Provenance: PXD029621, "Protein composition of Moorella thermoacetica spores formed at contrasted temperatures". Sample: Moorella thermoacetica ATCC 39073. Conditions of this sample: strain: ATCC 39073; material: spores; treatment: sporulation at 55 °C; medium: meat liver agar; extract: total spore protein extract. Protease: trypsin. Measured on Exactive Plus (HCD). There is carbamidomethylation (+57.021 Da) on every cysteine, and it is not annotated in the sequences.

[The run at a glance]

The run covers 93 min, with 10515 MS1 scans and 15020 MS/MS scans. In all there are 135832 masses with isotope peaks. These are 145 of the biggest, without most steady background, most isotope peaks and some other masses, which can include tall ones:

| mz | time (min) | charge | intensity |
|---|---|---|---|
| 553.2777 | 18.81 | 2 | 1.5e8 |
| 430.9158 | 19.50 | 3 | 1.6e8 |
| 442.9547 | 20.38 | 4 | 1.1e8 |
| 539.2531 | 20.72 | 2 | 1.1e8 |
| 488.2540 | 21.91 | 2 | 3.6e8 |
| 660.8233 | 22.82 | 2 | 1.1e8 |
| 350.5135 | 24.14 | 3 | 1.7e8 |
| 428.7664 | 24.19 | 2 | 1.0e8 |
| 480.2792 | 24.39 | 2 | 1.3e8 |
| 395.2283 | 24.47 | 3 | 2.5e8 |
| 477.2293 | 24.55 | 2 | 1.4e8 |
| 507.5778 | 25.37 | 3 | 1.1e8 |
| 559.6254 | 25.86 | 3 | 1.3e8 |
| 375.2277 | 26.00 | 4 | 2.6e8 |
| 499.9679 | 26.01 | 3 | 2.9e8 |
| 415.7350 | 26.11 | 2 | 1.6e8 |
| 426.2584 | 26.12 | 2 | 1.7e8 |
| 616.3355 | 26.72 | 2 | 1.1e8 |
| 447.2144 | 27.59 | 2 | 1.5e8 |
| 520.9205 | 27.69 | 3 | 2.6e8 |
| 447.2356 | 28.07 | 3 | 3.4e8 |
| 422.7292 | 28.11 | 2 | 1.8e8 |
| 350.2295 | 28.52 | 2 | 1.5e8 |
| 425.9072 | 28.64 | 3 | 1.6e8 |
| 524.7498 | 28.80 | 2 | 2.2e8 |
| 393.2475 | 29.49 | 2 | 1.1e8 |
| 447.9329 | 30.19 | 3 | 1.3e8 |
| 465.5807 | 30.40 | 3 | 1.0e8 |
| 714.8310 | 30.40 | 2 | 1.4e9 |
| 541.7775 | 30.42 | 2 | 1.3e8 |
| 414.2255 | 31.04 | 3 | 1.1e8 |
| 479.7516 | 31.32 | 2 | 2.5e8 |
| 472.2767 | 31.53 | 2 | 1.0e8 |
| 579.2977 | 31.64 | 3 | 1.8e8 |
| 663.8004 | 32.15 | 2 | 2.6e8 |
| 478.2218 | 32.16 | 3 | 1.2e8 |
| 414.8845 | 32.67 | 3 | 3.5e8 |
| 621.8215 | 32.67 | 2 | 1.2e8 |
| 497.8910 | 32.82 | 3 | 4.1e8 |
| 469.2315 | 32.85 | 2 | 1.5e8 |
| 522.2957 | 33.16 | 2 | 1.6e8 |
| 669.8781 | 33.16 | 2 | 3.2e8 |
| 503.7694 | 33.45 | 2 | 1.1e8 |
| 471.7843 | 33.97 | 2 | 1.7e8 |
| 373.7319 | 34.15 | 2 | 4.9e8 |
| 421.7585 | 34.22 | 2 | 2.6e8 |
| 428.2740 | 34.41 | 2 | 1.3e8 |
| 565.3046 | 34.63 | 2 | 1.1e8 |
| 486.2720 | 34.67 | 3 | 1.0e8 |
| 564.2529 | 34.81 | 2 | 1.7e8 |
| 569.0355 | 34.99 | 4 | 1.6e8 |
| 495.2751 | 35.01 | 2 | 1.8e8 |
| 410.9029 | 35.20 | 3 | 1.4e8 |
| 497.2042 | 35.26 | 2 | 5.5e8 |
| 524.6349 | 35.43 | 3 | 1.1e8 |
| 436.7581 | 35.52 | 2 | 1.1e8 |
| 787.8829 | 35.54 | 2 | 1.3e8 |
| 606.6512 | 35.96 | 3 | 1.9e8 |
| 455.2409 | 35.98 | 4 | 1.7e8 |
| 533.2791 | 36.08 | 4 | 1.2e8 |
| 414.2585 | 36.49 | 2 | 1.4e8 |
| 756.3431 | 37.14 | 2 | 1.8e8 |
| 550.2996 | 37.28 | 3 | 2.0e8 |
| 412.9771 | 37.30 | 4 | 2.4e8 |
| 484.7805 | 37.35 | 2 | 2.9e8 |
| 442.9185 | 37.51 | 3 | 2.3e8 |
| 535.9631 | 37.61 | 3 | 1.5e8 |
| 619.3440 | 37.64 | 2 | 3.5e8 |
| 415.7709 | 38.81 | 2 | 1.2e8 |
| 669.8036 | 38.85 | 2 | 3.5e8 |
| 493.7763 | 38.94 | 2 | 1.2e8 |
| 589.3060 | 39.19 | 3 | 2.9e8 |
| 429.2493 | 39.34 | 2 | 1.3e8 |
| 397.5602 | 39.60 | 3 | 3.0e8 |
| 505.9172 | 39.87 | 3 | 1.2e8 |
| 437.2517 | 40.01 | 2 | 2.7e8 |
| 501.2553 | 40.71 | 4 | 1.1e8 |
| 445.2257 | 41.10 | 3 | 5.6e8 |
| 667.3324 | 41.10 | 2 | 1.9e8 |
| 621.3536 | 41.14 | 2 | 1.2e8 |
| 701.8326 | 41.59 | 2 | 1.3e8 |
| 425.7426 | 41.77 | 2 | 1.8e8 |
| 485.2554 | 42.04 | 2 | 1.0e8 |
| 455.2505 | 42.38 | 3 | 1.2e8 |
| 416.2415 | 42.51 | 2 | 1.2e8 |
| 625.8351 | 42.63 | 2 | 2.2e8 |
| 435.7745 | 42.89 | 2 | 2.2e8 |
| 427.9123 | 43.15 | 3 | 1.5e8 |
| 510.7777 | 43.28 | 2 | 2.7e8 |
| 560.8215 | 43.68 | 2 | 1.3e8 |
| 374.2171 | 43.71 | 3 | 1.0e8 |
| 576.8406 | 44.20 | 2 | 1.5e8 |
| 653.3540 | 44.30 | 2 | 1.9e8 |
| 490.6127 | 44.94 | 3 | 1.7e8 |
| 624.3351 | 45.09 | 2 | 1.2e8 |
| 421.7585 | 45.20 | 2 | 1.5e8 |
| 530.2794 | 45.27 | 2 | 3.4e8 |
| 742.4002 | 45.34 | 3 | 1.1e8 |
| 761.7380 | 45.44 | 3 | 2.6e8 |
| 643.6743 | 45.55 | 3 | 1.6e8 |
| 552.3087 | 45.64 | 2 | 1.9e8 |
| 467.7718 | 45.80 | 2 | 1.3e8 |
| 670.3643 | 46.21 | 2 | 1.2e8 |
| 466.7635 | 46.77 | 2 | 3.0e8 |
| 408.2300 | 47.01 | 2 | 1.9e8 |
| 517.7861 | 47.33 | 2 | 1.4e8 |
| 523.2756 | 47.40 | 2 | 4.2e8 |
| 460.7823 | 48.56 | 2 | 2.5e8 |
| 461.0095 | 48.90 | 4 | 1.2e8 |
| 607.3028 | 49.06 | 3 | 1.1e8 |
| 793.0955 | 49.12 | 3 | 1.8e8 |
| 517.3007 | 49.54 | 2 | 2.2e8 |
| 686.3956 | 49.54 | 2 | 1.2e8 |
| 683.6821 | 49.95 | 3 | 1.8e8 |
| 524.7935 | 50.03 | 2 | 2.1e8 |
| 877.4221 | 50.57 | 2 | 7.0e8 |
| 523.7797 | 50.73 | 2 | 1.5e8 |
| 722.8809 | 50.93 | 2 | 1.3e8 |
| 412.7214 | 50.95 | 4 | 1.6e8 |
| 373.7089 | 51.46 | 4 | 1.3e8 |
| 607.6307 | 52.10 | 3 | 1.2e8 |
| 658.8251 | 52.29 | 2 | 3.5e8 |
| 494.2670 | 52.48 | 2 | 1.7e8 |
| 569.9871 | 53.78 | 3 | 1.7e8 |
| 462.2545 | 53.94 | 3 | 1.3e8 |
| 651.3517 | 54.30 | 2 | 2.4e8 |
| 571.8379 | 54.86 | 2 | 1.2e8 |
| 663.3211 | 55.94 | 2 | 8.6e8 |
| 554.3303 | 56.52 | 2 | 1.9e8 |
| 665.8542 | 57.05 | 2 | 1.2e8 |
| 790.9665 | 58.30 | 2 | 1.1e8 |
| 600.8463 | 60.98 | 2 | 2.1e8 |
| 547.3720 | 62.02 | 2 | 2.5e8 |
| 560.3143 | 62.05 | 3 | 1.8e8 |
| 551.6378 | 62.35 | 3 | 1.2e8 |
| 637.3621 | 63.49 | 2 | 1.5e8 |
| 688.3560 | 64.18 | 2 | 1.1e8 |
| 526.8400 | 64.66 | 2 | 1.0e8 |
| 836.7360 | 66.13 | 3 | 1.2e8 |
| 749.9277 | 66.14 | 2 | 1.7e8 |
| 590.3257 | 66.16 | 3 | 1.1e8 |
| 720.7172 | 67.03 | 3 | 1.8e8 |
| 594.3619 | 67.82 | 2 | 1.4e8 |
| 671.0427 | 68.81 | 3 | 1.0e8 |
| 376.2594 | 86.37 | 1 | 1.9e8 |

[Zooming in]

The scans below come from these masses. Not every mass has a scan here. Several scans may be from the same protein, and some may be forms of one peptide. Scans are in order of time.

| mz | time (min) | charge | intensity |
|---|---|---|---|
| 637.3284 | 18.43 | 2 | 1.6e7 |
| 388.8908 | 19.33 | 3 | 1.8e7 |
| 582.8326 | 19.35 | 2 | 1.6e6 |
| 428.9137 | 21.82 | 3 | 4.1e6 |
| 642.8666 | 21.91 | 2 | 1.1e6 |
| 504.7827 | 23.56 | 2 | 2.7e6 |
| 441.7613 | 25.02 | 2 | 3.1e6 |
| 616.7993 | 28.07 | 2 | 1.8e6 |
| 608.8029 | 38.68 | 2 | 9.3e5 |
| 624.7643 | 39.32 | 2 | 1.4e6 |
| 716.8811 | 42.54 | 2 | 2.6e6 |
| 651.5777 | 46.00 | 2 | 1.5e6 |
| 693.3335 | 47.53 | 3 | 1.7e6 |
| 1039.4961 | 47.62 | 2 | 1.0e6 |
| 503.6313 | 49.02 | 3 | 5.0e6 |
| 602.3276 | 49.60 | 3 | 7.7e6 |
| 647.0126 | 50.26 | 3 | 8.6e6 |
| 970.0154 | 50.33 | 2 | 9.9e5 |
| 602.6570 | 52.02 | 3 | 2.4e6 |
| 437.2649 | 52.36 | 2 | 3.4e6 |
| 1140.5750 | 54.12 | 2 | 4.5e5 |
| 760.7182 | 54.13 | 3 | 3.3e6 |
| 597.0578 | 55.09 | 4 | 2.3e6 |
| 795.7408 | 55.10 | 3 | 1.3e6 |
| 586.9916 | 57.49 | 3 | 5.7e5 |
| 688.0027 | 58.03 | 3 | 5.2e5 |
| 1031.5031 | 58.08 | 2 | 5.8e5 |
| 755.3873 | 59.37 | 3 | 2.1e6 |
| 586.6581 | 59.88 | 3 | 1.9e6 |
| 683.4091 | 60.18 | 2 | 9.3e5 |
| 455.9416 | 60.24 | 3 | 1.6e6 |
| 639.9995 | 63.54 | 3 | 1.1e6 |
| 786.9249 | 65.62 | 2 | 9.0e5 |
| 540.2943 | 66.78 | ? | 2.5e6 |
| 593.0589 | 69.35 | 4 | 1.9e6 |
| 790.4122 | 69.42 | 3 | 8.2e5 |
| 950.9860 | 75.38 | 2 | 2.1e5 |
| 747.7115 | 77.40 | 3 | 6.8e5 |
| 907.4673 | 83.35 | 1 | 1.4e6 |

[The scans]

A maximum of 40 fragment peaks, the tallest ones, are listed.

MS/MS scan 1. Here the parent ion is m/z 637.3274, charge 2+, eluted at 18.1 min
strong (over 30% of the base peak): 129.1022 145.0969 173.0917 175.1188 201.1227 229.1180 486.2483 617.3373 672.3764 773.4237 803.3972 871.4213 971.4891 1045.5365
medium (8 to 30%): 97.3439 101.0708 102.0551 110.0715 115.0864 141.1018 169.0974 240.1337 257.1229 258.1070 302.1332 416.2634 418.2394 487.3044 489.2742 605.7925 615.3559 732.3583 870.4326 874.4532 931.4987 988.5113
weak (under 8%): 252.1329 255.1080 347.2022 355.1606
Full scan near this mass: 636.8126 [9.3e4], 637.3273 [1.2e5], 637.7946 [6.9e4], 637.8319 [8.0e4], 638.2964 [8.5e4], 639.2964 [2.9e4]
Candidate: VEGGGTTGQAGAIR
How sure: 99%
Fragment matches:
175.1188,y1
416.2634,y4
487.3044,y5
615.3559,y6
672.3764,y7
773.4237,y8
931.4987,y10
988.5113,y11
1045.5365,y12
229.1180,b2
971.4891,y11-17
486.2483,y11-17(2+)
201.1227,a2
257.1229,internal-GQA
101.0708,imm(Q)
102.0551,imm(E)
Probable co-eluting peptide: TAEPAADQAAATR (2+), giving b2 173.0917, b3 302.1332, y3 347.2022, y4 418.2394, y5 489.2742, y6 617.3373, y7 732.3583, y8 803.3972

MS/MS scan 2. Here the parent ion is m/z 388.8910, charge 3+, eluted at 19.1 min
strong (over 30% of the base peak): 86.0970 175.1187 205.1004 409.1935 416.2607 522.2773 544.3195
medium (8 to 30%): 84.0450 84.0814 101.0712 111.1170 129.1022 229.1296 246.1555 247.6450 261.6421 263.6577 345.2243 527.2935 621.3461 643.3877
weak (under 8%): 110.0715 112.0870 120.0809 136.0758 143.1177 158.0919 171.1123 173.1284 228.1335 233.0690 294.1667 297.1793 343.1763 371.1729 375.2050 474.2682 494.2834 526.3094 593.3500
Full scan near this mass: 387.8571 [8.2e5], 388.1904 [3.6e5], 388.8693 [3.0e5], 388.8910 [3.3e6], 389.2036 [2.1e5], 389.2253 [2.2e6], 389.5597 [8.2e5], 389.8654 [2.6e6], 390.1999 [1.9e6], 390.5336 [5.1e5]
Candidate: RHDIVQAVAR
How sure: 99%
Fragment matches:
175.1187,y1
246.1555,y2
345.2243,y3
416.2607,y4
544.3195,y5
643.3877,y6
294.1667,b2
409.1935,b3
205.1004,b3(2+)
522.2773,b4
261.6421,b4(2+)
621.3461,b5
375.2050,b6(2+)
158.0919,y1-17
229.1296,y2-17
527.2935,y5-17
494.2834,a4
593.3500,a5
143.1177,internal-AV-28
171.1123,internal-AV
228.1335,internal-VQ
84.0450,imm(Q-17)
86.0970,imm(L/I)
101.0712,imm(Q)
110.0715,imm(H)
112.0870,imm(R-17)

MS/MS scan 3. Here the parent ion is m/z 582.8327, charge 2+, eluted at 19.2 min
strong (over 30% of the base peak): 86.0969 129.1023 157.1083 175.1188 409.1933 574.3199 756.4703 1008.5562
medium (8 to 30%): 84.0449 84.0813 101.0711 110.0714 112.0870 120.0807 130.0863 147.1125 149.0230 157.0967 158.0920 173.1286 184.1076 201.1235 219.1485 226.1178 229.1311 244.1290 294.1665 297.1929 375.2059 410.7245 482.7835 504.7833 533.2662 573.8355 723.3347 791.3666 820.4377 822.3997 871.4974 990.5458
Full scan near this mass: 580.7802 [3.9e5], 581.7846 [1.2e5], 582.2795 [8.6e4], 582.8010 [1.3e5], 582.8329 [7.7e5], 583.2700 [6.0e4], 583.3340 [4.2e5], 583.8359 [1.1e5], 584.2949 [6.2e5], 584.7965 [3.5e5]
Same neutral mass as scan 2, at another charge and at about the same time. The peaks in common include scan 2's b2, b3, b6(2+) and y1.
Candidate: RHDIVQAVAR
How sure: 99%
Fragment matches:
175.1188,y1
756.4703,y7
871.4974,y8
1008.5562,y9
504.7833,y9(2+)
294.1665,b2
409.1933,b3
375.2059,b6(2+)
820.4377,b7
410.7245,b7(2+)
990.5458,b9
157.1083,y1-18
158.0920,y1-17
229.1311,y2-17
574.3199,prec-17(2+)
84.0449,imm(Q-17)
86.0969,imm(L/I)
101.0711,imm(Q)
110.0714,imm(H)
112.0870,imm(R-17)

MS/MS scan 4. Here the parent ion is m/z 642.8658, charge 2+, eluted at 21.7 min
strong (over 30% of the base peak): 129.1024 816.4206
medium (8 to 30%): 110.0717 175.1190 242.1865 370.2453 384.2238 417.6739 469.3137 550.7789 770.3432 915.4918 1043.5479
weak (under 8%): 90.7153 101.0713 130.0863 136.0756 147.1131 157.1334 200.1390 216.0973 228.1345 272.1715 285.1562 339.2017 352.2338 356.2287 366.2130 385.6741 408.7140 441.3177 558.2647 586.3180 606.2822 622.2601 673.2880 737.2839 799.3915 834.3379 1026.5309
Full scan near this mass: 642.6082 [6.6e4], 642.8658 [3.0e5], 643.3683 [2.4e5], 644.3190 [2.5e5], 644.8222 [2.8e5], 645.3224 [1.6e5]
Candidate: IKQVPITSQDR
How sure: 99%
Fragment matches:
175.1190,y1
606.2822,y5
816.4206,y7
408.7140,y7(2+)
915.4918,y8
1043.5479,y9
242.1865,b2
370.2453,b3
469.3137,b4
799.3915,y7-17
1026.5309,y9-17
352.2338,b3-18
441.3177,a4
200.1390,internal-QV-28
216.0973,internal-SQ
228.1345,internal-QV
356.2287,internal-KQV
101.0713,imm(Q)

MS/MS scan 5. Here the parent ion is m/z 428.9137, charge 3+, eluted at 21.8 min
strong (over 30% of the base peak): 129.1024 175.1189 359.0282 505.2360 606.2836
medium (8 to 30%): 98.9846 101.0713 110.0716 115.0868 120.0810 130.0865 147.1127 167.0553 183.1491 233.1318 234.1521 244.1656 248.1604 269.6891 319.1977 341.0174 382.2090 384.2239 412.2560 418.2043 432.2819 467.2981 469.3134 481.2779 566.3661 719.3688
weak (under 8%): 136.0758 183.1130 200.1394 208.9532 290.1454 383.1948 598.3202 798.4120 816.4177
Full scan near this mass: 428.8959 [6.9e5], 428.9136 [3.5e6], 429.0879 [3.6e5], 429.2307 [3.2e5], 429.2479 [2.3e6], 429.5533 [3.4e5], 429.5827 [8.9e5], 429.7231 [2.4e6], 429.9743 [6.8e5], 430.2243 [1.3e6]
The same neutral mass as scan 4, in a different charge state and at about the same time. Recurring here: scan 4's b4, y1, y5 and y7.
Candidate: IKQVPITSQDR
How sure: 99%
Fragment matches:
175.1189,y1
290.1454,y2
418.2043,y3
505.2360,y4
606.2836,y5
719.3688,y6
816.4177,y7
469.3134,b4
566.3661,b5
798.4120,y7-18
101.0713,imm(Q)

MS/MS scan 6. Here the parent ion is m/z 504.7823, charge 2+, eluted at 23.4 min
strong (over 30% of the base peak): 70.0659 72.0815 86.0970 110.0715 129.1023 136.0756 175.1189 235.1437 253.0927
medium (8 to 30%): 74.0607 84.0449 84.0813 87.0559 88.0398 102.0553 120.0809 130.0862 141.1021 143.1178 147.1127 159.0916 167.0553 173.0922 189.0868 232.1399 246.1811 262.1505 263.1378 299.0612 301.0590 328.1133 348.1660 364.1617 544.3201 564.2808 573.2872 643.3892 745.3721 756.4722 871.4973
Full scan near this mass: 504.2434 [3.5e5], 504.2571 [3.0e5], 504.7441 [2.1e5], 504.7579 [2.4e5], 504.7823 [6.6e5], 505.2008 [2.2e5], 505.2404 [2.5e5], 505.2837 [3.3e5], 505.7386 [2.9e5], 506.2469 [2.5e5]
Compared with scan 3, this peptide measures about 156.10 Da lighter. Recurring here: that scan's y1, y7 and y8. Shifted by that mass: that scan's b3 to 253.0927 (b2 here).
Candidate: HDIVQAVAR
How sure: 99%
Fragment matches:
175.1189,y1
544.3201,y5
643.3892,y6
756.4722,y7
871.4973,y8
253.0927,b2
348.1660,b3-18
72.0815,imm(V)
84.0449,imm(Q-17)
86.0970,imm(L/I)
88.0398,imm(D)
110.0715,imm(H)

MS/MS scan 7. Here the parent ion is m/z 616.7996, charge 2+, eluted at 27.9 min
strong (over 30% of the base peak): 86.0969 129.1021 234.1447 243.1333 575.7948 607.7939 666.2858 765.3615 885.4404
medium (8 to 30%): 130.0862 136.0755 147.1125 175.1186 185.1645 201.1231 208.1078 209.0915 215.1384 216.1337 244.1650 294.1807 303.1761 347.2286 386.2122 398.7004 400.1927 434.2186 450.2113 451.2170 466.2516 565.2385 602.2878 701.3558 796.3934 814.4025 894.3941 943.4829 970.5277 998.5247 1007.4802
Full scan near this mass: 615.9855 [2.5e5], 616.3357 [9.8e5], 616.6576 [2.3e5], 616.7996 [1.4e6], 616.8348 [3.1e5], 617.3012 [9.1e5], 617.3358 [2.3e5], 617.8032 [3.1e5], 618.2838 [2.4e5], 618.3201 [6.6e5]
Candidate: QPLEVTDM(+15.99)AGR
How sure: 99%
Fragment matches:
175.1186,y1
303.1761,y3
450.2113,y4
565.2385,y5
666.2858,y6
765.3615,y7
894.3941,y8
1007.4802,y9
386.2122,y4-64
602.2878,y6-64
701.3558,y7-64
943.4829,y9-64
208.1078,b2-18
209.0915,b2-17
451.2170,b4-17
607.7939,prec-18(2+)
86.0969,imm(L/I)

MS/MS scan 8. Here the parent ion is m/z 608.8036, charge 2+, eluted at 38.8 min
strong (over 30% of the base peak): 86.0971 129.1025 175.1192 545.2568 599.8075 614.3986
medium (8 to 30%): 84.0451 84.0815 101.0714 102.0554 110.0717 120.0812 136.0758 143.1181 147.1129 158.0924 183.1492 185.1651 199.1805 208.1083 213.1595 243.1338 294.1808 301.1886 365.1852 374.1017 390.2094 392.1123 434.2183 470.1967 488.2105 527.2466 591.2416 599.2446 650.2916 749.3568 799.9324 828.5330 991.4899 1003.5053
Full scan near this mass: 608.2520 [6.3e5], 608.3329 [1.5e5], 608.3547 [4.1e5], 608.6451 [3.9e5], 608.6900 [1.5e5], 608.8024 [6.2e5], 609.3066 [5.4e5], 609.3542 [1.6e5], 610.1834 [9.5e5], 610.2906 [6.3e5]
Relative to scan 7, this peptide measures about 15.99 Da lighter. The peaks in common include scan 7's y1. Moved by the same mass: scan 7's y4 to 434.2183, y6 to 650.2916, y7 to 749.3568, y9 to 991.4899.
Candidate: QPLEVTDMAGR
How sure: 99%
Fragment matches:
175.1192,y1
434.2183,y4
650.2916,y6
749.3568,y7
991.4899,y9
158.0924,y1-17
208.1083,b2-18
101.0714,a1
84.0451,imm(E-18)
86.0971,imm(L/I)
102.0554,imm(E)

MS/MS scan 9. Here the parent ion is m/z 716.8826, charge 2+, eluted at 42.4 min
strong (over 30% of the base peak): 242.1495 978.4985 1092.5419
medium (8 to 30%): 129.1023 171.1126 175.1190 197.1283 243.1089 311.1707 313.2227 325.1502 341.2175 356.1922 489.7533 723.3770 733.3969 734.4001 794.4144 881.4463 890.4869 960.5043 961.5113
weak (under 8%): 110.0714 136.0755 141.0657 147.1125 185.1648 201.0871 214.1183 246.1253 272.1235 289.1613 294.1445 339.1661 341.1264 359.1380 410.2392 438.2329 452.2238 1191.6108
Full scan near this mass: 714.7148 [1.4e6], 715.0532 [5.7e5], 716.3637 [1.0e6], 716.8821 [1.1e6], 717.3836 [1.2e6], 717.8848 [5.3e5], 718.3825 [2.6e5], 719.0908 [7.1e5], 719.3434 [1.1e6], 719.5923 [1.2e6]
Candidate: AGLVNPSAGTLYNR
How sure: 99%
Fragment matches:
175.1190,y1
289.1613,y2
452.2238,y3
723.3770,y6
794.4144,y7
881.4463,y8
978.4985,y9
489.7533,y9(2+)
1092.5419,y10
1191.6108,y11
242.1495,b3
341.2175,b4
438.2329,b5-17
313.2227,a4
171.1126,internal-GL
214.1183,internal-VN
311.1707,internal-VNP
136.0755,imm(Y)

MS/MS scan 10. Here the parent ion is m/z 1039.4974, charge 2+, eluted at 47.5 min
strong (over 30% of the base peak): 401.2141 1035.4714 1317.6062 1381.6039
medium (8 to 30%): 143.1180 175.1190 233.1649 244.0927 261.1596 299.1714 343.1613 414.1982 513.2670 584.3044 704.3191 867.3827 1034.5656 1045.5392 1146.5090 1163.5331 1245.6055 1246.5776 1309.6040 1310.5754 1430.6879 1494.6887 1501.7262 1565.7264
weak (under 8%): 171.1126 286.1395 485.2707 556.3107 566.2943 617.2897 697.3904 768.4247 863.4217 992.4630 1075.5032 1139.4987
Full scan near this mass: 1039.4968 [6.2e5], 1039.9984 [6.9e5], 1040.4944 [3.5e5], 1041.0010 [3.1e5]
Candidate: GIQDVALAM(+15.99)QPAYSTDPER
How sure: 99%
Fragment matches:
175.1190,y1
401.2141,y3
617.2897,y5
704.3191,y6
867.3827,y7
1035.4714,y9
1163.5331,y10
1310.5754,y11
1381.6039,y12
1494.6887,y13
1565.7264,y14
171.1126,b2
299.1714,b3
414.1982,b4
513.2670,b5
584.3044,b6
697.3904,b7
768.4247,b8
1146.5090,y10-17
1246.5776,y11-64
1317.6062,y12-64
1430.6879,y13-64
1501.7262,y14-64
566.2943,b6-18
143.1180,a2
485.2707,a5
556.3107,a6
244.0927,internal-QD
286.1395,internal-DVA
343.1613,internal-QDV
Probable co-eluting peptide: IFYDTEGLM(+15.99)ETQQETTR (2+), giving b2 261.1596, y7 863.4217, y8 992.4630, y9 1139.4987, y11 1309.6040

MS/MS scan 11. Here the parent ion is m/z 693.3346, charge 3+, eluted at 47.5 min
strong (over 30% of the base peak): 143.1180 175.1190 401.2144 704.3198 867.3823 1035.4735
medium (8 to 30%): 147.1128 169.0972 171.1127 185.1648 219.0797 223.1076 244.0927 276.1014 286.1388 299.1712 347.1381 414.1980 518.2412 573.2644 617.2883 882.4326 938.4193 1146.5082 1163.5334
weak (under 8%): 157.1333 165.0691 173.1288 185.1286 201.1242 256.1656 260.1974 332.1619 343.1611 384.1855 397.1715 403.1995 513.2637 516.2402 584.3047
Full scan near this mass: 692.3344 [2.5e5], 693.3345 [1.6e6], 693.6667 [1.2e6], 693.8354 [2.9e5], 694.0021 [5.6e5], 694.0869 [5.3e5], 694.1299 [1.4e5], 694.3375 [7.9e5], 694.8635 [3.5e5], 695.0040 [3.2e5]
Same neutral mass as scan 10, in a different charge state and at about the same time. Shared peaks include that scan's b6, y1, y3, y5, y6, y7, y9 and y10.
Candidate: GIQDVALAM(+15.99)QPAYSTDPER
How sure: 99%
Fragment matches:
175.1190,y1
401.2144,y3
516.2402,y4
617.2883,y5
704.3198,y6
867.3823,y7
938.4193,y8
1035.4735,y9
518.2412,y9(2+)
1163.5334,y10
171.1127,b2
299.1712,b3
414.1980,b4
513.2637,b5
584.3047,b6
384.1855,y3-17
1146.5082,y10-17
573.2644,y10-18(2+)
397.1715,b4-17
143.1180,a2
157.1333,internal-AL-28
169.0972,internal-PA
185.1286,internal-AL
219.0797,internal-AM(+15.99)
244.0927,internal-QD
256.1656,internal-ALA
276.1014,internal-M(+15.99)Q
286.1388,internal-DVA
332.1619,internal-LAM(+15.99)
343.1611,internal-QDV
347.1381,internal-AM(+15.99)Q
403.1995,internal-ALAM(+15.99)

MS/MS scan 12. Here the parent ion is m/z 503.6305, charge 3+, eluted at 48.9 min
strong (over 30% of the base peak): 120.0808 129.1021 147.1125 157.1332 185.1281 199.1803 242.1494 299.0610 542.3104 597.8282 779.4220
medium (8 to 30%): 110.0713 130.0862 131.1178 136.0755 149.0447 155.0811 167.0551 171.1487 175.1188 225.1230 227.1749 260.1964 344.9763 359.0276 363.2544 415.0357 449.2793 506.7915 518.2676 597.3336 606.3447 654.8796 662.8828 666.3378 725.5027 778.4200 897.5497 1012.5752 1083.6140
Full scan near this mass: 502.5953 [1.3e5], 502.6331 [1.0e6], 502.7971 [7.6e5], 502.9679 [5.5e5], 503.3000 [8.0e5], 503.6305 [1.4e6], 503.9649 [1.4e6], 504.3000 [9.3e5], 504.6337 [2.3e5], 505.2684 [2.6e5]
Candidate: ALLQADGDLRPVLK
How sure: 99%
Fragment matches:
147.1125,y1
260.1964,y2
725.5027,y6
363.2544,y6(2+)
897.5497,y8
449.2793,y8(2+)
1012.5752,y9
506.7915,y9(2+)
1083.6140,y10
542.3104,y10(2+)
606.3447,y11(2+)
662.8828,y12(2+)
185.1281,b2
129.1021,y1-18
130.0862,y1-17
597.3336,y11-18(2+)
597.8282,y11-17(2+)
157.1332,a2
199.1803,internal-LL-28
227.1749,internal-LL
242.1494,internal-LQ

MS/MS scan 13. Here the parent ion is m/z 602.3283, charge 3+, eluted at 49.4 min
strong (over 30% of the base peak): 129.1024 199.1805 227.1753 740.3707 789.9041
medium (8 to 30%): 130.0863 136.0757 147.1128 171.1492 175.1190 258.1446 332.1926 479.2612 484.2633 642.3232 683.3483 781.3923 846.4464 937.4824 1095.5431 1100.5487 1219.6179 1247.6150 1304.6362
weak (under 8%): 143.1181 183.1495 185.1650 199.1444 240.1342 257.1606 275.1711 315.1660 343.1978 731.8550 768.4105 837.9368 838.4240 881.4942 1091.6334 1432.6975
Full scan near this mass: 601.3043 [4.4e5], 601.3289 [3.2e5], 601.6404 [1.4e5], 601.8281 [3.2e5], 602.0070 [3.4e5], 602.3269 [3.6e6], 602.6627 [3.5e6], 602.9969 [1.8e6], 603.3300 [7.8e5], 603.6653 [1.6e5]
Candidate: IIVNNRPLNEYFGQK
How sure: 99%
Fragment matches:
147.1128,y1
275.1711,y2
332.1926,y3
479.2612,y4
240.1342,y4(2+)
642.3232,y5
1095.5431,y9
683.3483,y11(2+)
740.3707,y12(2+)
789.9041,y13(2+)
846.4464,y14(2+)
227.1753,b2
129.1024,y1-18
130.0863,y1-17
257.1606,y2-18
258.1446,y2-17
315.1660,y3-17
731.8550,y12-17(2+)
781.3923,y13-17(2+)
837.9368,y14-17(2+)
199.1805,a2
484.2633,internal-VNNR
136.0757,imm(Y)

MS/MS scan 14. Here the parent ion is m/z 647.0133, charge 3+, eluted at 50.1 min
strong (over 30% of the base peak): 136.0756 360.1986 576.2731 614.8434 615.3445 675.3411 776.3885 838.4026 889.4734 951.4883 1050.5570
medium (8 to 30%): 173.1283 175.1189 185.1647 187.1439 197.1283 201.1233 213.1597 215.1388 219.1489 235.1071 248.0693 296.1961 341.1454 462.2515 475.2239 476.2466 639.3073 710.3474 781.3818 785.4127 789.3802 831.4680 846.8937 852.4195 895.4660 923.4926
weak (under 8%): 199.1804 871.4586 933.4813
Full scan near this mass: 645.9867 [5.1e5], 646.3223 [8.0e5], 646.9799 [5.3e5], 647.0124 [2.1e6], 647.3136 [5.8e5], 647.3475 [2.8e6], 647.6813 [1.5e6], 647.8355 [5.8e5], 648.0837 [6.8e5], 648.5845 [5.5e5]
Candidate: VTAEHTAAGLVITVTDQGR
How sure: 99%
Fragment matches:
175.1189,y1
360.1986,y3
475.2239,y4
576.2731,y5
675.3411,y6
776.3885,y7
889.4734,y8
615.3445,y12(2+)
201.1233,b2
639.3073,b6
710.3474,b7
781.3818,b8
838.4026,b9
951.4883,b10
476.2466,b10(2+)
1050.5570,b11
871.4586,y8-18
933.4813,b10-18
173.1283,a2
923.4926,a10
185.1647,internal-LV-28
187.1439,internal-IT-28
197.1283,internal-IT-18
213.1597,internal-LV
215.1388,internal-IT

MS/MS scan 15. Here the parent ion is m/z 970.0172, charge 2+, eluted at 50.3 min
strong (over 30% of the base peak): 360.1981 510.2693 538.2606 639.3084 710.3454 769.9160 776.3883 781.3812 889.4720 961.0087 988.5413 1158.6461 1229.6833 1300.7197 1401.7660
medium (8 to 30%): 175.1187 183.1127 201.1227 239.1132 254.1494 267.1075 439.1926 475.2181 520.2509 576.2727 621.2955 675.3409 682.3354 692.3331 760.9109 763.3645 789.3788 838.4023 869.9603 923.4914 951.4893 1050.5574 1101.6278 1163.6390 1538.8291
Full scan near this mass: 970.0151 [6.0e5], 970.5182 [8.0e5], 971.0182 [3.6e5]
The same neutral mass as scan 14, at another charge and at about the same time. Recurring here: that scan's b10, b11, y1, y3, y5, y6, y7 and y8.
Candidate: VTAEHTAAGLVITVTDQGR
How sure: 99%
Fragment matches:
175.1187,y1
360.1981,y3
576.2727,y5
675.3409,y6
776.3883,y7
889.4720,y8
988.5413,y9
1101.6278,y10
1158.6461,y11
1229.6833,y12
1300.7197,y13
1401.7660,y14
1538.8291,y15
769.9160,y15(2+)
869.9603,y17(2+)
201.1227,b2
538.2606,b5
639.3084,b6
710.3454,b7
781.3812,b8
838.4023,b9
951.4893,b10
1050.5574,b11
1163.6390,b12
760.9109,y15-18(2+)
183.1127,b2-18
254.1494,b3-18
520.2509,b5-18
621.2955,b6-18
692.3331,b7-18
763.3645,b8-18
510.2693,a5
923.4914,a10
961.0087,prec-18(2+)
239.1132,internal-HT
267.1075,internal-EH
439.1926,internal-TAEH

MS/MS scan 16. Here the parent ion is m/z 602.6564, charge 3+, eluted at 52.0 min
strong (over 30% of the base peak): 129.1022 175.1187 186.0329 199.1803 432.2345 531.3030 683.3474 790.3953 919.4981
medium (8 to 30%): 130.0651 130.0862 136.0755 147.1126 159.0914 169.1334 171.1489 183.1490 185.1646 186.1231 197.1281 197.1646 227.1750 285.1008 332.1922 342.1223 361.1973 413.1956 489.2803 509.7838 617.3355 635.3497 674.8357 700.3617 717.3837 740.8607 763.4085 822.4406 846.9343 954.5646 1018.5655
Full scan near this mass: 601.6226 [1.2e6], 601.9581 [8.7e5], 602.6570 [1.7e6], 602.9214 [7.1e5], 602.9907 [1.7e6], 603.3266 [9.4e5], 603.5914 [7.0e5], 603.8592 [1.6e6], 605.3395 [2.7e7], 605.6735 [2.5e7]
Against scan 13, the neutral mass is about 0.98 Da heavier. The peaks in common include that scan's b2, y1, y3 and y11(2+). Moved by the same mass, divided by the ion's charge: scan 13's y12(2+) to 740.8607, y13(2+) to 790.3953, y14(2+) to 846.9343.
Candidate: IIVN(+0.98)NRPLNEYFGQK
How sure: 85%
Close rivals: another sequence or form - 15%
Fragment matches:
147.1126,y1
332.1922,y3
683.3474,y11(2+)
740.8607,y12(2+)
790.3953,y13(2+)
846.9343,y14(2+)
227.1750,b2
129.1022,y1-18
130.0862,y1-17
674.8357,y11-17(2+)
1018.5655,b9-17
509.7838,b9-17(2+)
199.1803,a2
136.0755,imm(Y)

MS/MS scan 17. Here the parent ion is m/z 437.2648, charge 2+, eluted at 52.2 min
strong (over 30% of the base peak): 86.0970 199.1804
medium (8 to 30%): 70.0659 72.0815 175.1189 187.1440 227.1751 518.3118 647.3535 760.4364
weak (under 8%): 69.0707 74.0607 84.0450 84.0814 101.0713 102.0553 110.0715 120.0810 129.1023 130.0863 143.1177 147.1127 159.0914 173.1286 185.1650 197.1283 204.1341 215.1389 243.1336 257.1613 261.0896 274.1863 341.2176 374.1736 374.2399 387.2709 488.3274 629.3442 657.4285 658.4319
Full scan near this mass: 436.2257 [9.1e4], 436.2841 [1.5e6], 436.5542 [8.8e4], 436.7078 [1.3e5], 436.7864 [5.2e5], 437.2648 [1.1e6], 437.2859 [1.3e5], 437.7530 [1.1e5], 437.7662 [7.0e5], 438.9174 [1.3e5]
Candidate: ILEMLVR
How sure: 99%
Fragment matches:
175.1189,y1
274.1863,y2
387.2709,y3
518.3118,y4
647.3535,y5
760.4364,y6
227.1751,b2
257.1613,y2-17
629.3442,y5-18
199.1804,a2
215.1389,internal-LE-28
243.1336,internal-LE
261.0896,internal-EM
374.1736,internal-LEM
72.0815,imm(V)
84.0450,imm(E-18)
86.0970,imm(L/I)
102.0553,imm(E)

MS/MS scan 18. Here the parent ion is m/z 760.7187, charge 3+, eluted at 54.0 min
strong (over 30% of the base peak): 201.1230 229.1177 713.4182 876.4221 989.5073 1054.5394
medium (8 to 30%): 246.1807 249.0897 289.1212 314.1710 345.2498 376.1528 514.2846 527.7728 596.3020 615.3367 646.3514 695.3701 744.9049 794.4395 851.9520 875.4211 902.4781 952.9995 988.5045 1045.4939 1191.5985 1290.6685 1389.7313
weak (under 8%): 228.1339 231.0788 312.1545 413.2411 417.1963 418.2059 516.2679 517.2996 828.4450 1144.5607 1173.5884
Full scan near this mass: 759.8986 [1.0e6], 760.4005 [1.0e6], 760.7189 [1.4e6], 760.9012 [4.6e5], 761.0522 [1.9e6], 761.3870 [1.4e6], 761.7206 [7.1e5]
Candidate: DIM(+15.99)TTDVVVVHPEDPVGDVVK
How sure: 99%
Fragment matches:
246.1807,y2
345.2498,y3
517.2996,y5
713.4182,y7
828.4450,y8
1054.5394,y10
527.7728,y10(2+)
1191.5985,y11
596.3020,y11(2+)
1290.6685,y12
1389.7313,y13
695.3701,y13(2+)
744.9049,y14(2+)
794.4395,y15(2+)
851.9520,y16(2+)
902.4781,y17(2+)
952.9995,y18(2+)
229.1177,b2
376.1528,b3
1173.5884,y11-18
312.1545,b3-64
201.1230,a2
231.0788,internal-M(+15.99)T-18
249.0897,internal-M(+15.99)T
314.1710,internal-DVV
413.2411,internal-DVVV
417.1963,internal-TTDV
Probable co-eluting peptide: FGVNIIGGDTVSSPR (2+), giving b4 418.2059, y6 646.3514, y9 875.4211, y10 988.5045

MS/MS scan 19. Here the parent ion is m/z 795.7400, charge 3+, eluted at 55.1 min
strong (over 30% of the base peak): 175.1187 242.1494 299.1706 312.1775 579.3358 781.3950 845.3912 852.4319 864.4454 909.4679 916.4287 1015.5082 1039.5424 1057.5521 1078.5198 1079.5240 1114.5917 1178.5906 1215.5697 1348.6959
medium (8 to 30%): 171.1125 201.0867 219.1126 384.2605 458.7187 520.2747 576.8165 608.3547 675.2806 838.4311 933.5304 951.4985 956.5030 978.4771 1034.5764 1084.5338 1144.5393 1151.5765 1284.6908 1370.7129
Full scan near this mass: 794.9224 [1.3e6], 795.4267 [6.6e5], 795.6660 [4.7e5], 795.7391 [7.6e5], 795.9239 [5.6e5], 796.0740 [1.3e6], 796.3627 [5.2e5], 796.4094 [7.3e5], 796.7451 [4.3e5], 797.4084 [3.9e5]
Candidate: KVITANEEATIAEVAGLM(+15.99)TDHR
How sure: 99%
Fragment matches:
175.1187,y1
312.1775,y2
675.2806,y5
845.3912,y7
916.4287,y8
458.7187,y8(2+)
1144.5393,y10
1215.5697,y11
1079.5240,y20(2+)
956.5030,b9
1057.5521,b10
1370.7129,b13
781.3950,y7-64
852.4319,y8-64
951.4985,y9-64
1151.5765,y11-64
1039.5424,b10-18
520.2747,b10-18(2+)
576.8165,b11-18(2+)
171.1125,internal-VA
201.0867,internal-EA
242.1494,internal-AGL

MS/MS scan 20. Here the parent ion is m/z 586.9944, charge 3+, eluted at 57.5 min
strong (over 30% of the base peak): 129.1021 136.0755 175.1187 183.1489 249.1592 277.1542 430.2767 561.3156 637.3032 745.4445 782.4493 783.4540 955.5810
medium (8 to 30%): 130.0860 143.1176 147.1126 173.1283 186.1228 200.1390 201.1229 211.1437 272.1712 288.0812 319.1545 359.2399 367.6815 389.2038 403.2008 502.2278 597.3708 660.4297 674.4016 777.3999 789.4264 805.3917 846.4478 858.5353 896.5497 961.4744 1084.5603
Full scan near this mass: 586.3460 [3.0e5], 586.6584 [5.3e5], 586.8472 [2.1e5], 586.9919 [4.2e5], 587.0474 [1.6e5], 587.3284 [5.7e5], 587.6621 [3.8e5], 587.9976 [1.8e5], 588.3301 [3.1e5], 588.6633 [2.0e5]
Candidate: GKLQGIVTDGDIMAAIR via the M+1 peak
How sure: 99%
Fragment matches:
175.1187,y1
359.2399,y3
430.2767,y4
561.3156,y5
674.4016,y6
789.4264,y7
846.4478,y8
961.4744,y9
186.1228,b2
597.3708,b6
1084.5603,b11
288.0812,internal-DGD

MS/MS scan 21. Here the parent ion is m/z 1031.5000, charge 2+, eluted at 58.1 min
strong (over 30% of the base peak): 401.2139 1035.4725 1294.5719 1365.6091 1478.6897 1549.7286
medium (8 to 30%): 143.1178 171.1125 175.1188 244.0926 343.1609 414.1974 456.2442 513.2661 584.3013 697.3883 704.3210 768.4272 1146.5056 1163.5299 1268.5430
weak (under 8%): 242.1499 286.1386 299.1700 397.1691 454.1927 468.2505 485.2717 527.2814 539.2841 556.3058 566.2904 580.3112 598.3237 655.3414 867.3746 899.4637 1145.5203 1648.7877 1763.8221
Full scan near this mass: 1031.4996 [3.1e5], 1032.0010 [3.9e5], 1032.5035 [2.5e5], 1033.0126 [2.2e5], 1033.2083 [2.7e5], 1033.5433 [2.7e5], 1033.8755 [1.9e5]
Relative to scan 10, the neutral mass is about 15.99 Da lighter. Recurring here: that scan's b7, b8, y1, y3, y6, y7, y9 and y10. Shifted by that mass: that scan's y11 to 1294.5719, y12 to 1365.6091, y13 to 1478.6897, y14 to 1549.7286.
Candidate: GIQDVALAMQPAYSTDPER
How sure: 99%
Fragment matches:
175.1188,y1
401.2139,y3
704.3210,y6
867.3746,y7
1035.4725,y9
1163.5299,y10
1294.5719,y11
1365.6091,y12
1478.6897,y13
1549.7286,y14
1648.7877,y15
1763.8221,y16
171.1125,b2
299.1700,b3
414.1974,b4
513.2661,b5
584.3013,b6
697.3883,b7
768.4272,b8
899.4637,b9
1145.5203,y10-18
1146.5056,y10-17
397.1691,b4-17
566.2904,b6-18
143.1178,a2
485.2717,a5
556.3058,a6
242.1499,internal-IQ
244.0926,internal-QD
286.1386,internal-DVA
343.1609,internal-QDV
456.2442,internal-IQDV

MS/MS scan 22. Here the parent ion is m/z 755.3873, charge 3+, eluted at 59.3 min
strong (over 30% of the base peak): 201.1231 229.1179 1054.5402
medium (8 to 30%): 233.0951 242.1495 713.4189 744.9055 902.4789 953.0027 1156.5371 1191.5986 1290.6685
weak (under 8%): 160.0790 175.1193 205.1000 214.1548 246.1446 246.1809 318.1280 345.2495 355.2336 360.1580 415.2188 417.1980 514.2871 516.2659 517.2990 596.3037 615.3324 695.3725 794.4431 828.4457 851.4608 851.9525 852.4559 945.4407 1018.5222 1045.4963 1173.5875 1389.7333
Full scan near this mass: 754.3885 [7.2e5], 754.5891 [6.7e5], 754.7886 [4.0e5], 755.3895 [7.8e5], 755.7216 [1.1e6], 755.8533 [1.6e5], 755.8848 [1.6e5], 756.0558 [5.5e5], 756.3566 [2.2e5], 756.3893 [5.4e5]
Against scan 18, the neutral mass is about 15.99 Da lighter. Shared peaks include scan 18's y12, y13, y13(2+), y14(2+), y15(2+), y16(2+), y17(2+) and y18(2+). Shifted by that mass: scan 18's b3 to 360.1580.
Candidate: DIMTTDVVVVHPEDPVGDVVK
How sure: 99%
Fragment matches:
246.1809,y2
345.2495,y3
517.2990,y5
713.4189,y7
828.4457,y8
1054.5402,y10
1191.5986,y11
596.3037,y11(2+)
1290.6685,y12
1389.7333,y13
695.3725,y13(2+)
744.9055,y14(2+)
794.4431,y15(2+)
851.9525,y16(2+)
902.4789,y17(2+)
953.0027,y18(2+)
1018.5222,y19(2+)
229.1179,b2
360.1580,b3
1173.5875,y11-18
201.1231,a2
205.1000,internal-MT-28
233.0951,internal-MT
318.1280,internal-TTD
415.2188,internal-TDVV
417.1980,internal-TTDV
852.4559,y16(2+) iso1

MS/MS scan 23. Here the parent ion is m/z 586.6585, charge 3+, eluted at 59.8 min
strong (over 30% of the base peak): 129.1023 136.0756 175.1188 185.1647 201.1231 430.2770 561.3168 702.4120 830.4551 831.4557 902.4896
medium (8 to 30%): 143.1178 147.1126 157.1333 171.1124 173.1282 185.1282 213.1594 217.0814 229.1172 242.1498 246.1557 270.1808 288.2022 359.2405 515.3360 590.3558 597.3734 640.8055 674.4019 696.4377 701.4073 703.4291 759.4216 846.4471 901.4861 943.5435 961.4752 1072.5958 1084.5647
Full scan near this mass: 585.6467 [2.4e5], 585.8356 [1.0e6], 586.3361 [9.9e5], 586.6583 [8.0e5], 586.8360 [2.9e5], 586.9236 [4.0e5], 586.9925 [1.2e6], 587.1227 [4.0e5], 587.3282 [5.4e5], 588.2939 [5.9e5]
Candidate: GKLQGIVTDGDIMAAIR
How sure: 98%
Fragment matches:
175.1188,y1
288.2022,y2
359.2405,y3
430.2770,y4
561.3168,y5
674.4019,y6
846.4471,y8
961.4752,y9
597.3734,b6
696.4377,b7
1084.5647,b11
270.1808,internal-GIV

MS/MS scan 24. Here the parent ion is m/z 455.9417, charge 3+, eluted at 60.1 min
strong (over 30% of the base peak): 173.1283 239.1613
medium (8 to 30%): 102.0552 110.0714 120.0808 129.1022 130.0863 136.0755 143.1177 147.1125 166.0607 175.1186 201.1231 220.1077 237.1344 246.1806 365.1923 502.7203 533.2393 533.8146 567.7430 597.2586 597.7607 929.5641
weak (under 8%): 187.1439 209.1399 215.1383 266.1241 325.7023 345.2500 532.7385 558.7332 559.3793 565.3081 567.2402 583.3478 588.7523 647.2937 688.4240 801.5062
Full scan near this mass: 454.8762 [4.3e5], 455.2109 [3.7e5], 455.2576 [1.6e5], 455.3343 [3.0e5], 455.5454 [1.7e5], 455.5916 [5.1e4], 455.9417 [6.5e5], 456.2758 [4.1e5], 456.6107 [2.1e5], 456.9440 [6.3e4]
Candidate: SLVHQIETLVVK
How sure: 99%
Fragment matches:
147.1125,y1
246.1806,y2
345.2500,y3
173.1283,y3(2+)
559.3793,y5
688.4240,y6
801.5062,y7
929.5641,y8
533.8146,y9(2+)
583.3478,y10(2+)
201.1231,b2
565.3081,b5
129.1022,y1-18
130.0863,y1-17
187.1439,internal-TL-28
209.1399,internal-VH-28
215.1383,internal-TL
237.1344,internal-VH
266.1241,internal-HQ
365.1923,internal-VHQ
102.0552,imm(E)
110.0714,imm(H)

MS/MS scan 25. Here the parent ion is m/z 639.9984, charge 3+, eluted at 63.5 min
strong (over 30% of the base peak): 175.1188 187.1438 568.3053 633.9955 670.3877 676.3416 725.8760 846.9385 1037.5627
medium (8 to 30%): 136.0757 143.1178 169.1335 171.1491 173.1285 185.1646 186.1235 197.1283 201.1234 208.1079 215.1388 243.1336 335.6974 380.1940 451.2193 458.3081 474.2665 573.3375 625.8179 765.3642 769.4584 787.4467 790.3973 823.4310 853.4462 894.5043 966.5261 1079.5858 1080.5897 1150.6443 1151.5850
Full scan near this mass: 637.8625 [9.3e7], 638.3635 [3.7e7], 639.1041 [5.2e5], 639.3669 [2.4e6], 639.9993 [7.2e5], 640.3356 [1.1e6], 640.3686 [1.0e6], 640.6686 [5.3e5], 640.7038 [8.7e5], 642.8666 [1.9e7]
Candidate: QPLEVTDMAGRFDVLAR
How sure: 99%
Fragment matches:
175.1188,y1
458.3081,y4
573.3375,y5
568.3053,y10(2+)
625.8179,y11(2+)
676.3416,y12(2+)
725.8760,y13(2+)
790.3973,y14(2+)
846.9385,y15(2+)
208.1079,b2-18
451.2193,b4-17
633.9955,prec-18(3+)
173.1285,internal-VT-28
201.1234,internal-VT
243.1336,internal-LE
Probable co-eluting peptide: TIITATHDLAIVPVIADR (3+), giving b2 215.1388, y4 474.2665, y6 670.3877, y7 769.4584, b8 853.4462, b9 966.5261, b10 1037.5627, b11 1150.6443

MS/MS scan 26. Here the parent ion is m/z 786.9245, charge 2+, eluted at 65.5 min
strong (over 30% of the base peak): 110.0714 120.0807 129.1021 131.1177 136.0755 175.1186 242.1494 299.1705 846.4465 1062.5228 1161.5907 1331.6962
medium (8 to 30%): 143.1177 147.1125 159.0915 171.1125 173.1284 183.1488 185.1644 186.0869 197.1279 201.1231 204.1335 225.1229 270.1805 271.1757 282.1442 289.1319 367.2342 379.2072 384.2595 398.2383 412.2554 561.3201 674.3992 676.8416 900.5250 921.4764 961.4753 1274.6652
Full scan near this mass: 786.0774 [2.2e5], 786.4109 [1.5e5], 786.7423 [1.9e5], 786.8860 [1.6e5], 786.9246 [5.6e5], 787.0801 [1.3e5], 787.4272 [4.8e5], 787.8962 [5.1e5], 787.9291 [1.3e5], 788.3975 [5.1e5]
Against scan 23, the neutral mass is about 185.12 Da lighter. Recurring here: that scan's y1, y5, y6, y8 and y9. Moved by the same mass: scan 23's b6 to 412.2554 (b4 here).
Candidate: LQGIVTDGDIMAAIR
How sure: 99%
Fragment matches:
175.1186,y1
561.3201,y5
674.3992,y6
846.4465,y8
961.4753,y9
1062.5228,y10
1161.5907,y11
1274.6652,y12
1331.6962,y13
242.1494,b2
299.1705,b3
412.2554,b4
225.1229,b2-17
282.1442,b3-17
271.1757,a3
384.2595,a4
143.1177,internal-GI-28
171.1125,internal-GI
173.1284,internal-VT-28
186.0869,internal-QG
201.1231,internal-VT
270.1805,internal-GIV
398.2383,internal-QGIV

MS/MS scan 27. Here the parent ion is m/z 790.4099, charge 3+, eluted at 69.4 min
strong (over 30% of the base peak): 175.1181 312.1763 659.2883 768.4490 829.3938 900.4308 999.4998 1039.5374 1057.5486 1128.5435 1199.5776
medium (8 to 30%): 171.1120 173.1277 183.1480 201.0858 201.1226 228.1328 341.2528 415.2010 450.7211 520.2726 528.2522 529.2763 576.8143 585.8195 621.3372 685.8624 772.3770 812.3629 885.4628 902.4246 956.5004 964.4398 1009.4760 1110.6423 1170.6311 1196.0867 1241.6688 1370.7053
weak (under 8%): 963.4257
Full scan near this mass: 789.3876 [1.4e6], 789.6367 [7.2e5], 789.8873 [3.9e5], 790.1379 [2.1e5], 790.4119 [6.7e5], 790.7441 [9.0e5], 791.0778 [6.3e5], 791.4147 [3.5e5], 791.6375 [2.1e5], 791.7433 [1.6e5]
Against scan 19, the neutral mass is about 15.99 Da lighter. Shared peaks include that scan's b9, b10, b13, y1 and y2. Shifted by that mass, divided by the ion's charge: that scan's y5 to 659.2883, y7 to 829.3938, y8 to 900.4308, y8(2+) to 450.7211, y10 to 1128.5435.
Candidate: KVITANEEATIAEVAGLMTDHR
How sure: 99%
Fragment matches:
175.1181,y1
312.1763,y2
528.2522,y4
659.2883,y5
772.3770,y6
829.3938,y7
415.2010,y7(2+)
900.4308,y8
450.7211,y8(2+)
999.4998,y9
1128.5435,y10
1199.5776,y11
341.2528,b3
885.4628,b8
956.5004,b9
1057.5486,b10
529.2763,b10(2+)
1170.6311,b11
585.8195,b11(2+)
1241.6688,b12
621.3372,b12(2+)
1370.7053,b13
685.8624,b13(2+)
812.3629,y7-17
1039.5374,b10-18
520.2726,b10-18(2+)
576.8143,b11-18(2+)
171.1120,internal-VA
201.0858,internal-EA
228.1328,internal-VAG

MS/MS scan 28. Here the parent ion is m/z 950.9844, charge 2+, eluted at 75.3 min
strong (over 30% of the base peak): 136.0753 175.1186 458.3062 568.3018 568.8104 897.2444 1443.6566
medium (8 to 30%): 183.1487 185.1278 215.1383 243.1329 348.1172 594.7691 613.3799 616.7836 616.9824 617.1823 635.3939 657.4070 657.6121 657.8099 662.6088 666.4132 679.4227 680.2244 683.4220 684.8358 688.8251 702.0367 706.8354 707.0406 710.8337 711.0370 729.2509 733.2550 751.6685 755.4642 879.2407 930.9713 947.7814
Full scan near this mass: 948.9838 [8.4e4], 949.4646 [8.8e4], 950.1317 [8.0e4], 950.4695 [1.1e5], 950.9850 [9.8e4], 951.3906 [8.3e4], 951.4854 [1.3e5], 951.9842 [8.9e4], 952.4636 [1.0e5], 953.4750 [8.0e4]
Relative to scan 25, the neutral mass is about 17.02 Da lighter. Shared peaks include that scan's y1, y4 and y10(2+).
Candidate: (-17.03)-QPLEVTDMAGRFDVLAR
How sure: 60%
Close rivals: another sequence or form - 40%
Fragment matches:
175.1186,y1
458.3062,y4
568.3018,y10(2+)
1443.6566,b13

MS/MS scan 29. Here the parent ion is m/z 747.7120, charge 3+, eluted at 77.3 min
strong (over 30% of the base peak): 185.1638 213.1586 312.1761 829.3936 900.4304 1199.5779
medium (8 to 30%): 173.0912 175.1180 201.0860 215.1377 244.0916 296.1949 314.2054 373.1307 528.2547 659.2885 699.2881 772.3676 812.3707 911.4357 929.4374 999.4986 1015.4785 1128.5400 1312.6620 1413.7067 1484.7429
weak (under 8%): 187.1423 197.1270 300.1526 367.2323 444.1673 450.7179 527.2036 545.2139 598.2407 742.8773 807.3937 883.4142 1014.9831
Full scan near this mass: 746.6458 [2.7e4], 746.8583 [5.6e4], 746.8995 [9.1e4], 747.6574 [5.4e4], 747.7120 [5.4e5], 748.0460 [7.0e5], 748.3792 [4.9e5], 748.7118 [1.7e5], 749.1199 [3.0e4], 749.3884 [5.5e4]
Relative to scan 27, the neutral mass is about 128.09 Da lighter. The peaks in common include that scan's y5, y6, y7, y8, y8(2+), y9, y10 and y11. Moved by the same mass: scan 27's b3 to 213.1586 (b2 here).
Candidate: VITANEEATIAEVAGLMTDHR
How sure: 99%
Fragment matches:
175.1180,y1
312.1761,y2
528.2547,y4
659.2885,y5
772.3676,y6
829.3936,y7
900.4304,y8
450.7179,y8(2+)
999.4986,y9
1128.5400,y10
1199.5779,y11
1312.6620,y12
1413.7067,y13
1484.7429,y14
742.8773,y14(2+)
807.3937,y15(2+)
1014.9831,y19(2+)
213.1586,b2
314.2054,b3
812.3707,y7-17
296.1949,b3-18
367.2323,b4-18
911.4357,b9-18
185.1638,a2
173.0912,internal-TA
187.1423,internal-IT-28
197.1270,internal-IT-18
201.0860,internal-EA
215.1377,internal-IT
244.0916,internal-NE
300.1526,internal-AEV
373.1307,internal-NEE
444.1673,internal-ANEE
1015.4785,y19(2+) iso1

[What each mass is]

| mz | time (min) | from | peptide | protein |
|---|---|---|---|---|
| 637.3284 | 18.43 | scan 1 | VEGGGTTGQAGAIR | rpsI |
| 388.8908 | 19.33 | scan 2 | RHDIVQAVAR | Putative signal transduction protein with CBS domains (Q2RJE1) |
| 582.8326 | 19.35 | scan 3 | RHDIVQAVAR | Putative signal transduction protein with CBS domains (Q2RJE1) |
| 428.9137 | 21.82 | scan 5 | IKQVPITSQDR | Putative signal transduction protein with CBS domains (Q2RJE1) |
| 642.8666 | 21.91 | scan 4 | IKQVPITSQDR | Putative signal transduction protein with CBS domains (Q2RJE1) |
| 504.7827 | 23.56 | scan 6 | HDIVQAVAR | Putative signal transduction protein with CBS domains (Q2RJE1) |
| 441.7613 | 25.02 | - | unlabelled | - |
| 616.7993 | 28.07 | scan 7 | QPLEVTDM(+15.99)AGR | rpsI |
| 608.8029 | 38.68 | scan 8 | QPLEVTDMAGR | rpsI |
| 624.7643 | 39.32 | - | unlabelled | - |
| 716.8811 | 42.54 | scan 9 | AGLVNPSAGTLYNR | HEPN domain-containing protein (Q2RIN3) |
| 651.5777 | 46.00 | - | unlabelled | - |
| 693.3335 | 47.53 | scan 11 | GIQDVALAM(+15.99)QPAYSTDPER | spoIIAB |
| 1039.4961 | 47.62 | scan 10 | GIQDVALAM(+15.99)QPAYSTDPER | spoIIAB |
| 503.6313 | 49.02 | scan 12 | ALLQADGDLRPVLK | rpsI |
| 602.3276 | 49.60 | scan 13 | IIVNNRPLNEYFGQK | rpsI |
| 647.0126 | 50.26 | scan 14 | VTAEHTAAGLVITVTDQGR | spoIIAB |
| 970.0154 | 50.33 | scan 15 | VTAEHTAAGLVITVTDQGR | spoIIAB |
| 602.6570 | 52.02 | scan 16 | IIVN(+0.98)NRPLNEYFGQK | rpsI |
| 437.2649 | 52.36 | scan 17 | ILEMLVR | rpsI |
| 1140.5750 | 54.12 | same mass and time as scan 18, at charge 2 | DIM(+15.99)TTDVVVVHPEDPVGDVVK | Putative signal transduction protein with CBS domains (Q2RJE1) |
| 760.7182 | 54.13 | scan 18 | DIM(+15.99)TTDVVVVHPEDPVGDVVK | Putative signal transduction protein with CBS domains (Q2RJE1) |
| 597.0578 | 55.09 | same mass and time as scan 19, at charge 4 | KVITANEEATIAEVAGLM(+15.99)TDHR | Putative signal transduction protein with CBS domains (Q2RJE1) |
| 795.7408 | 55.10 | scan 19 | KVITANEEATIAEVAGLM(+15.99)TDHR | Putative signal transduction protein with CBS domains (Q2RJE1) |
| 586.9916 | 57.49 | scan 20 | GKLQGIVTDGDIMAAIR via the M+1 peak | Putative signal transduction protein with CBS domains (Q2RJE1) |
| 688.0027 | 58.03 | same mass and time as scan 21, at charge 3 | GIQDVALAMQPAYSTDPER | spoIIAB |
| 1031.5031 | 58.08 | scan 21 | GIQDVALAMQPAYSTDPER | spoIIAB |
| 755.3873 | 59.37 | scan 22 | DIMTTDVVVVHPEDPVGDVVK | Putative signal transduction protein with CBS domains (Q2RJE1) |
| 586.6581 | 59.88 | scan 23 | GKLQGIVTDGDIMAAIR | Putative signal transduction protein with CBS domains (Q2RJE1) |
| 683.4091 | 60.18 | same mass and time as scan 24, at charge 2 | SLVHQIETLVVK | HEPN domain-containing protein (Q2RIN3) |
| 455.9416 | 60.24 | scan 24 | SLVHQIETLVVK | HEPN domain-containing protein (Q2RIN3) |
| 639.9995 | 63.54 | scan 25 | QPLEVTDMAGRFDVLAR | rpsI |
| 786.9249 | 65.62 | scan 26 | LQGIVTDGDIMAAIR | Putative signal transduction protein with CBS domains (Q2RJE1) |
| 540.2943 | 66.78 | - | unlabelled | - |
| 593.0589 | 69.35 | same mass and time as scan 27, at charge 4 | KVITANEEATIAEVAGLMTDHR | Putative signal transduction protein with CBS domains (Q2RJE1) |
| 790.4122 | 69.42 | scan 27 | KVITANEEATIAEVAGLMTDHR | Putative signal transduction protein with CBS domains (Q2RJE1) |
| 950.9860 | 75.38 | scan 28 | (-17.03)-QPLEVTDMAGRFDVLAR (uncertain) | rpsI, if the peptide is right |
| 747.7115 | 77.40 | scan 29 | VITANEEATIAEVAGLMTDHR | Putative signal transduction protein with CBS domains (Q2RJE1) |
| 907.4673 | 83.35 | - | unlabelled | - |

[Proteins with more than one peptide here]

- Scans 1, 7, 8, 12, 13, 16, 17 and 25: 6 peptides of Small ribosomal subunit protein uS9 (rpsI, Q2RFT3). These scans cover residues 28-80 and 86-99 of its 130 residues. Scan 28 may belong here too.
- Scans 2, 3, 4, 5, 6, 18, 19, 20, 22, 23, 26, 27 and 29: 8 peptides of Putative signal transduction protein with CBS domains (Moth_1134, Q2RJE1). These scans cover residues 6-26, 43-59, 100-132 and 139-148 of its 151 residues.
- Scans 9 and 24: 2 peptides of HEPN domain-containing protein (Moth_1393, Q2RIN3). These scans cover residues 75-88 and 118-129 of its 135 residues.
- Scans 10, 11, 14, 15 and 21: 2 peptides of Anti-sigma F factor (spoIIAB, Q2RID3). These scans cover residues 72-109 of its 148 residues.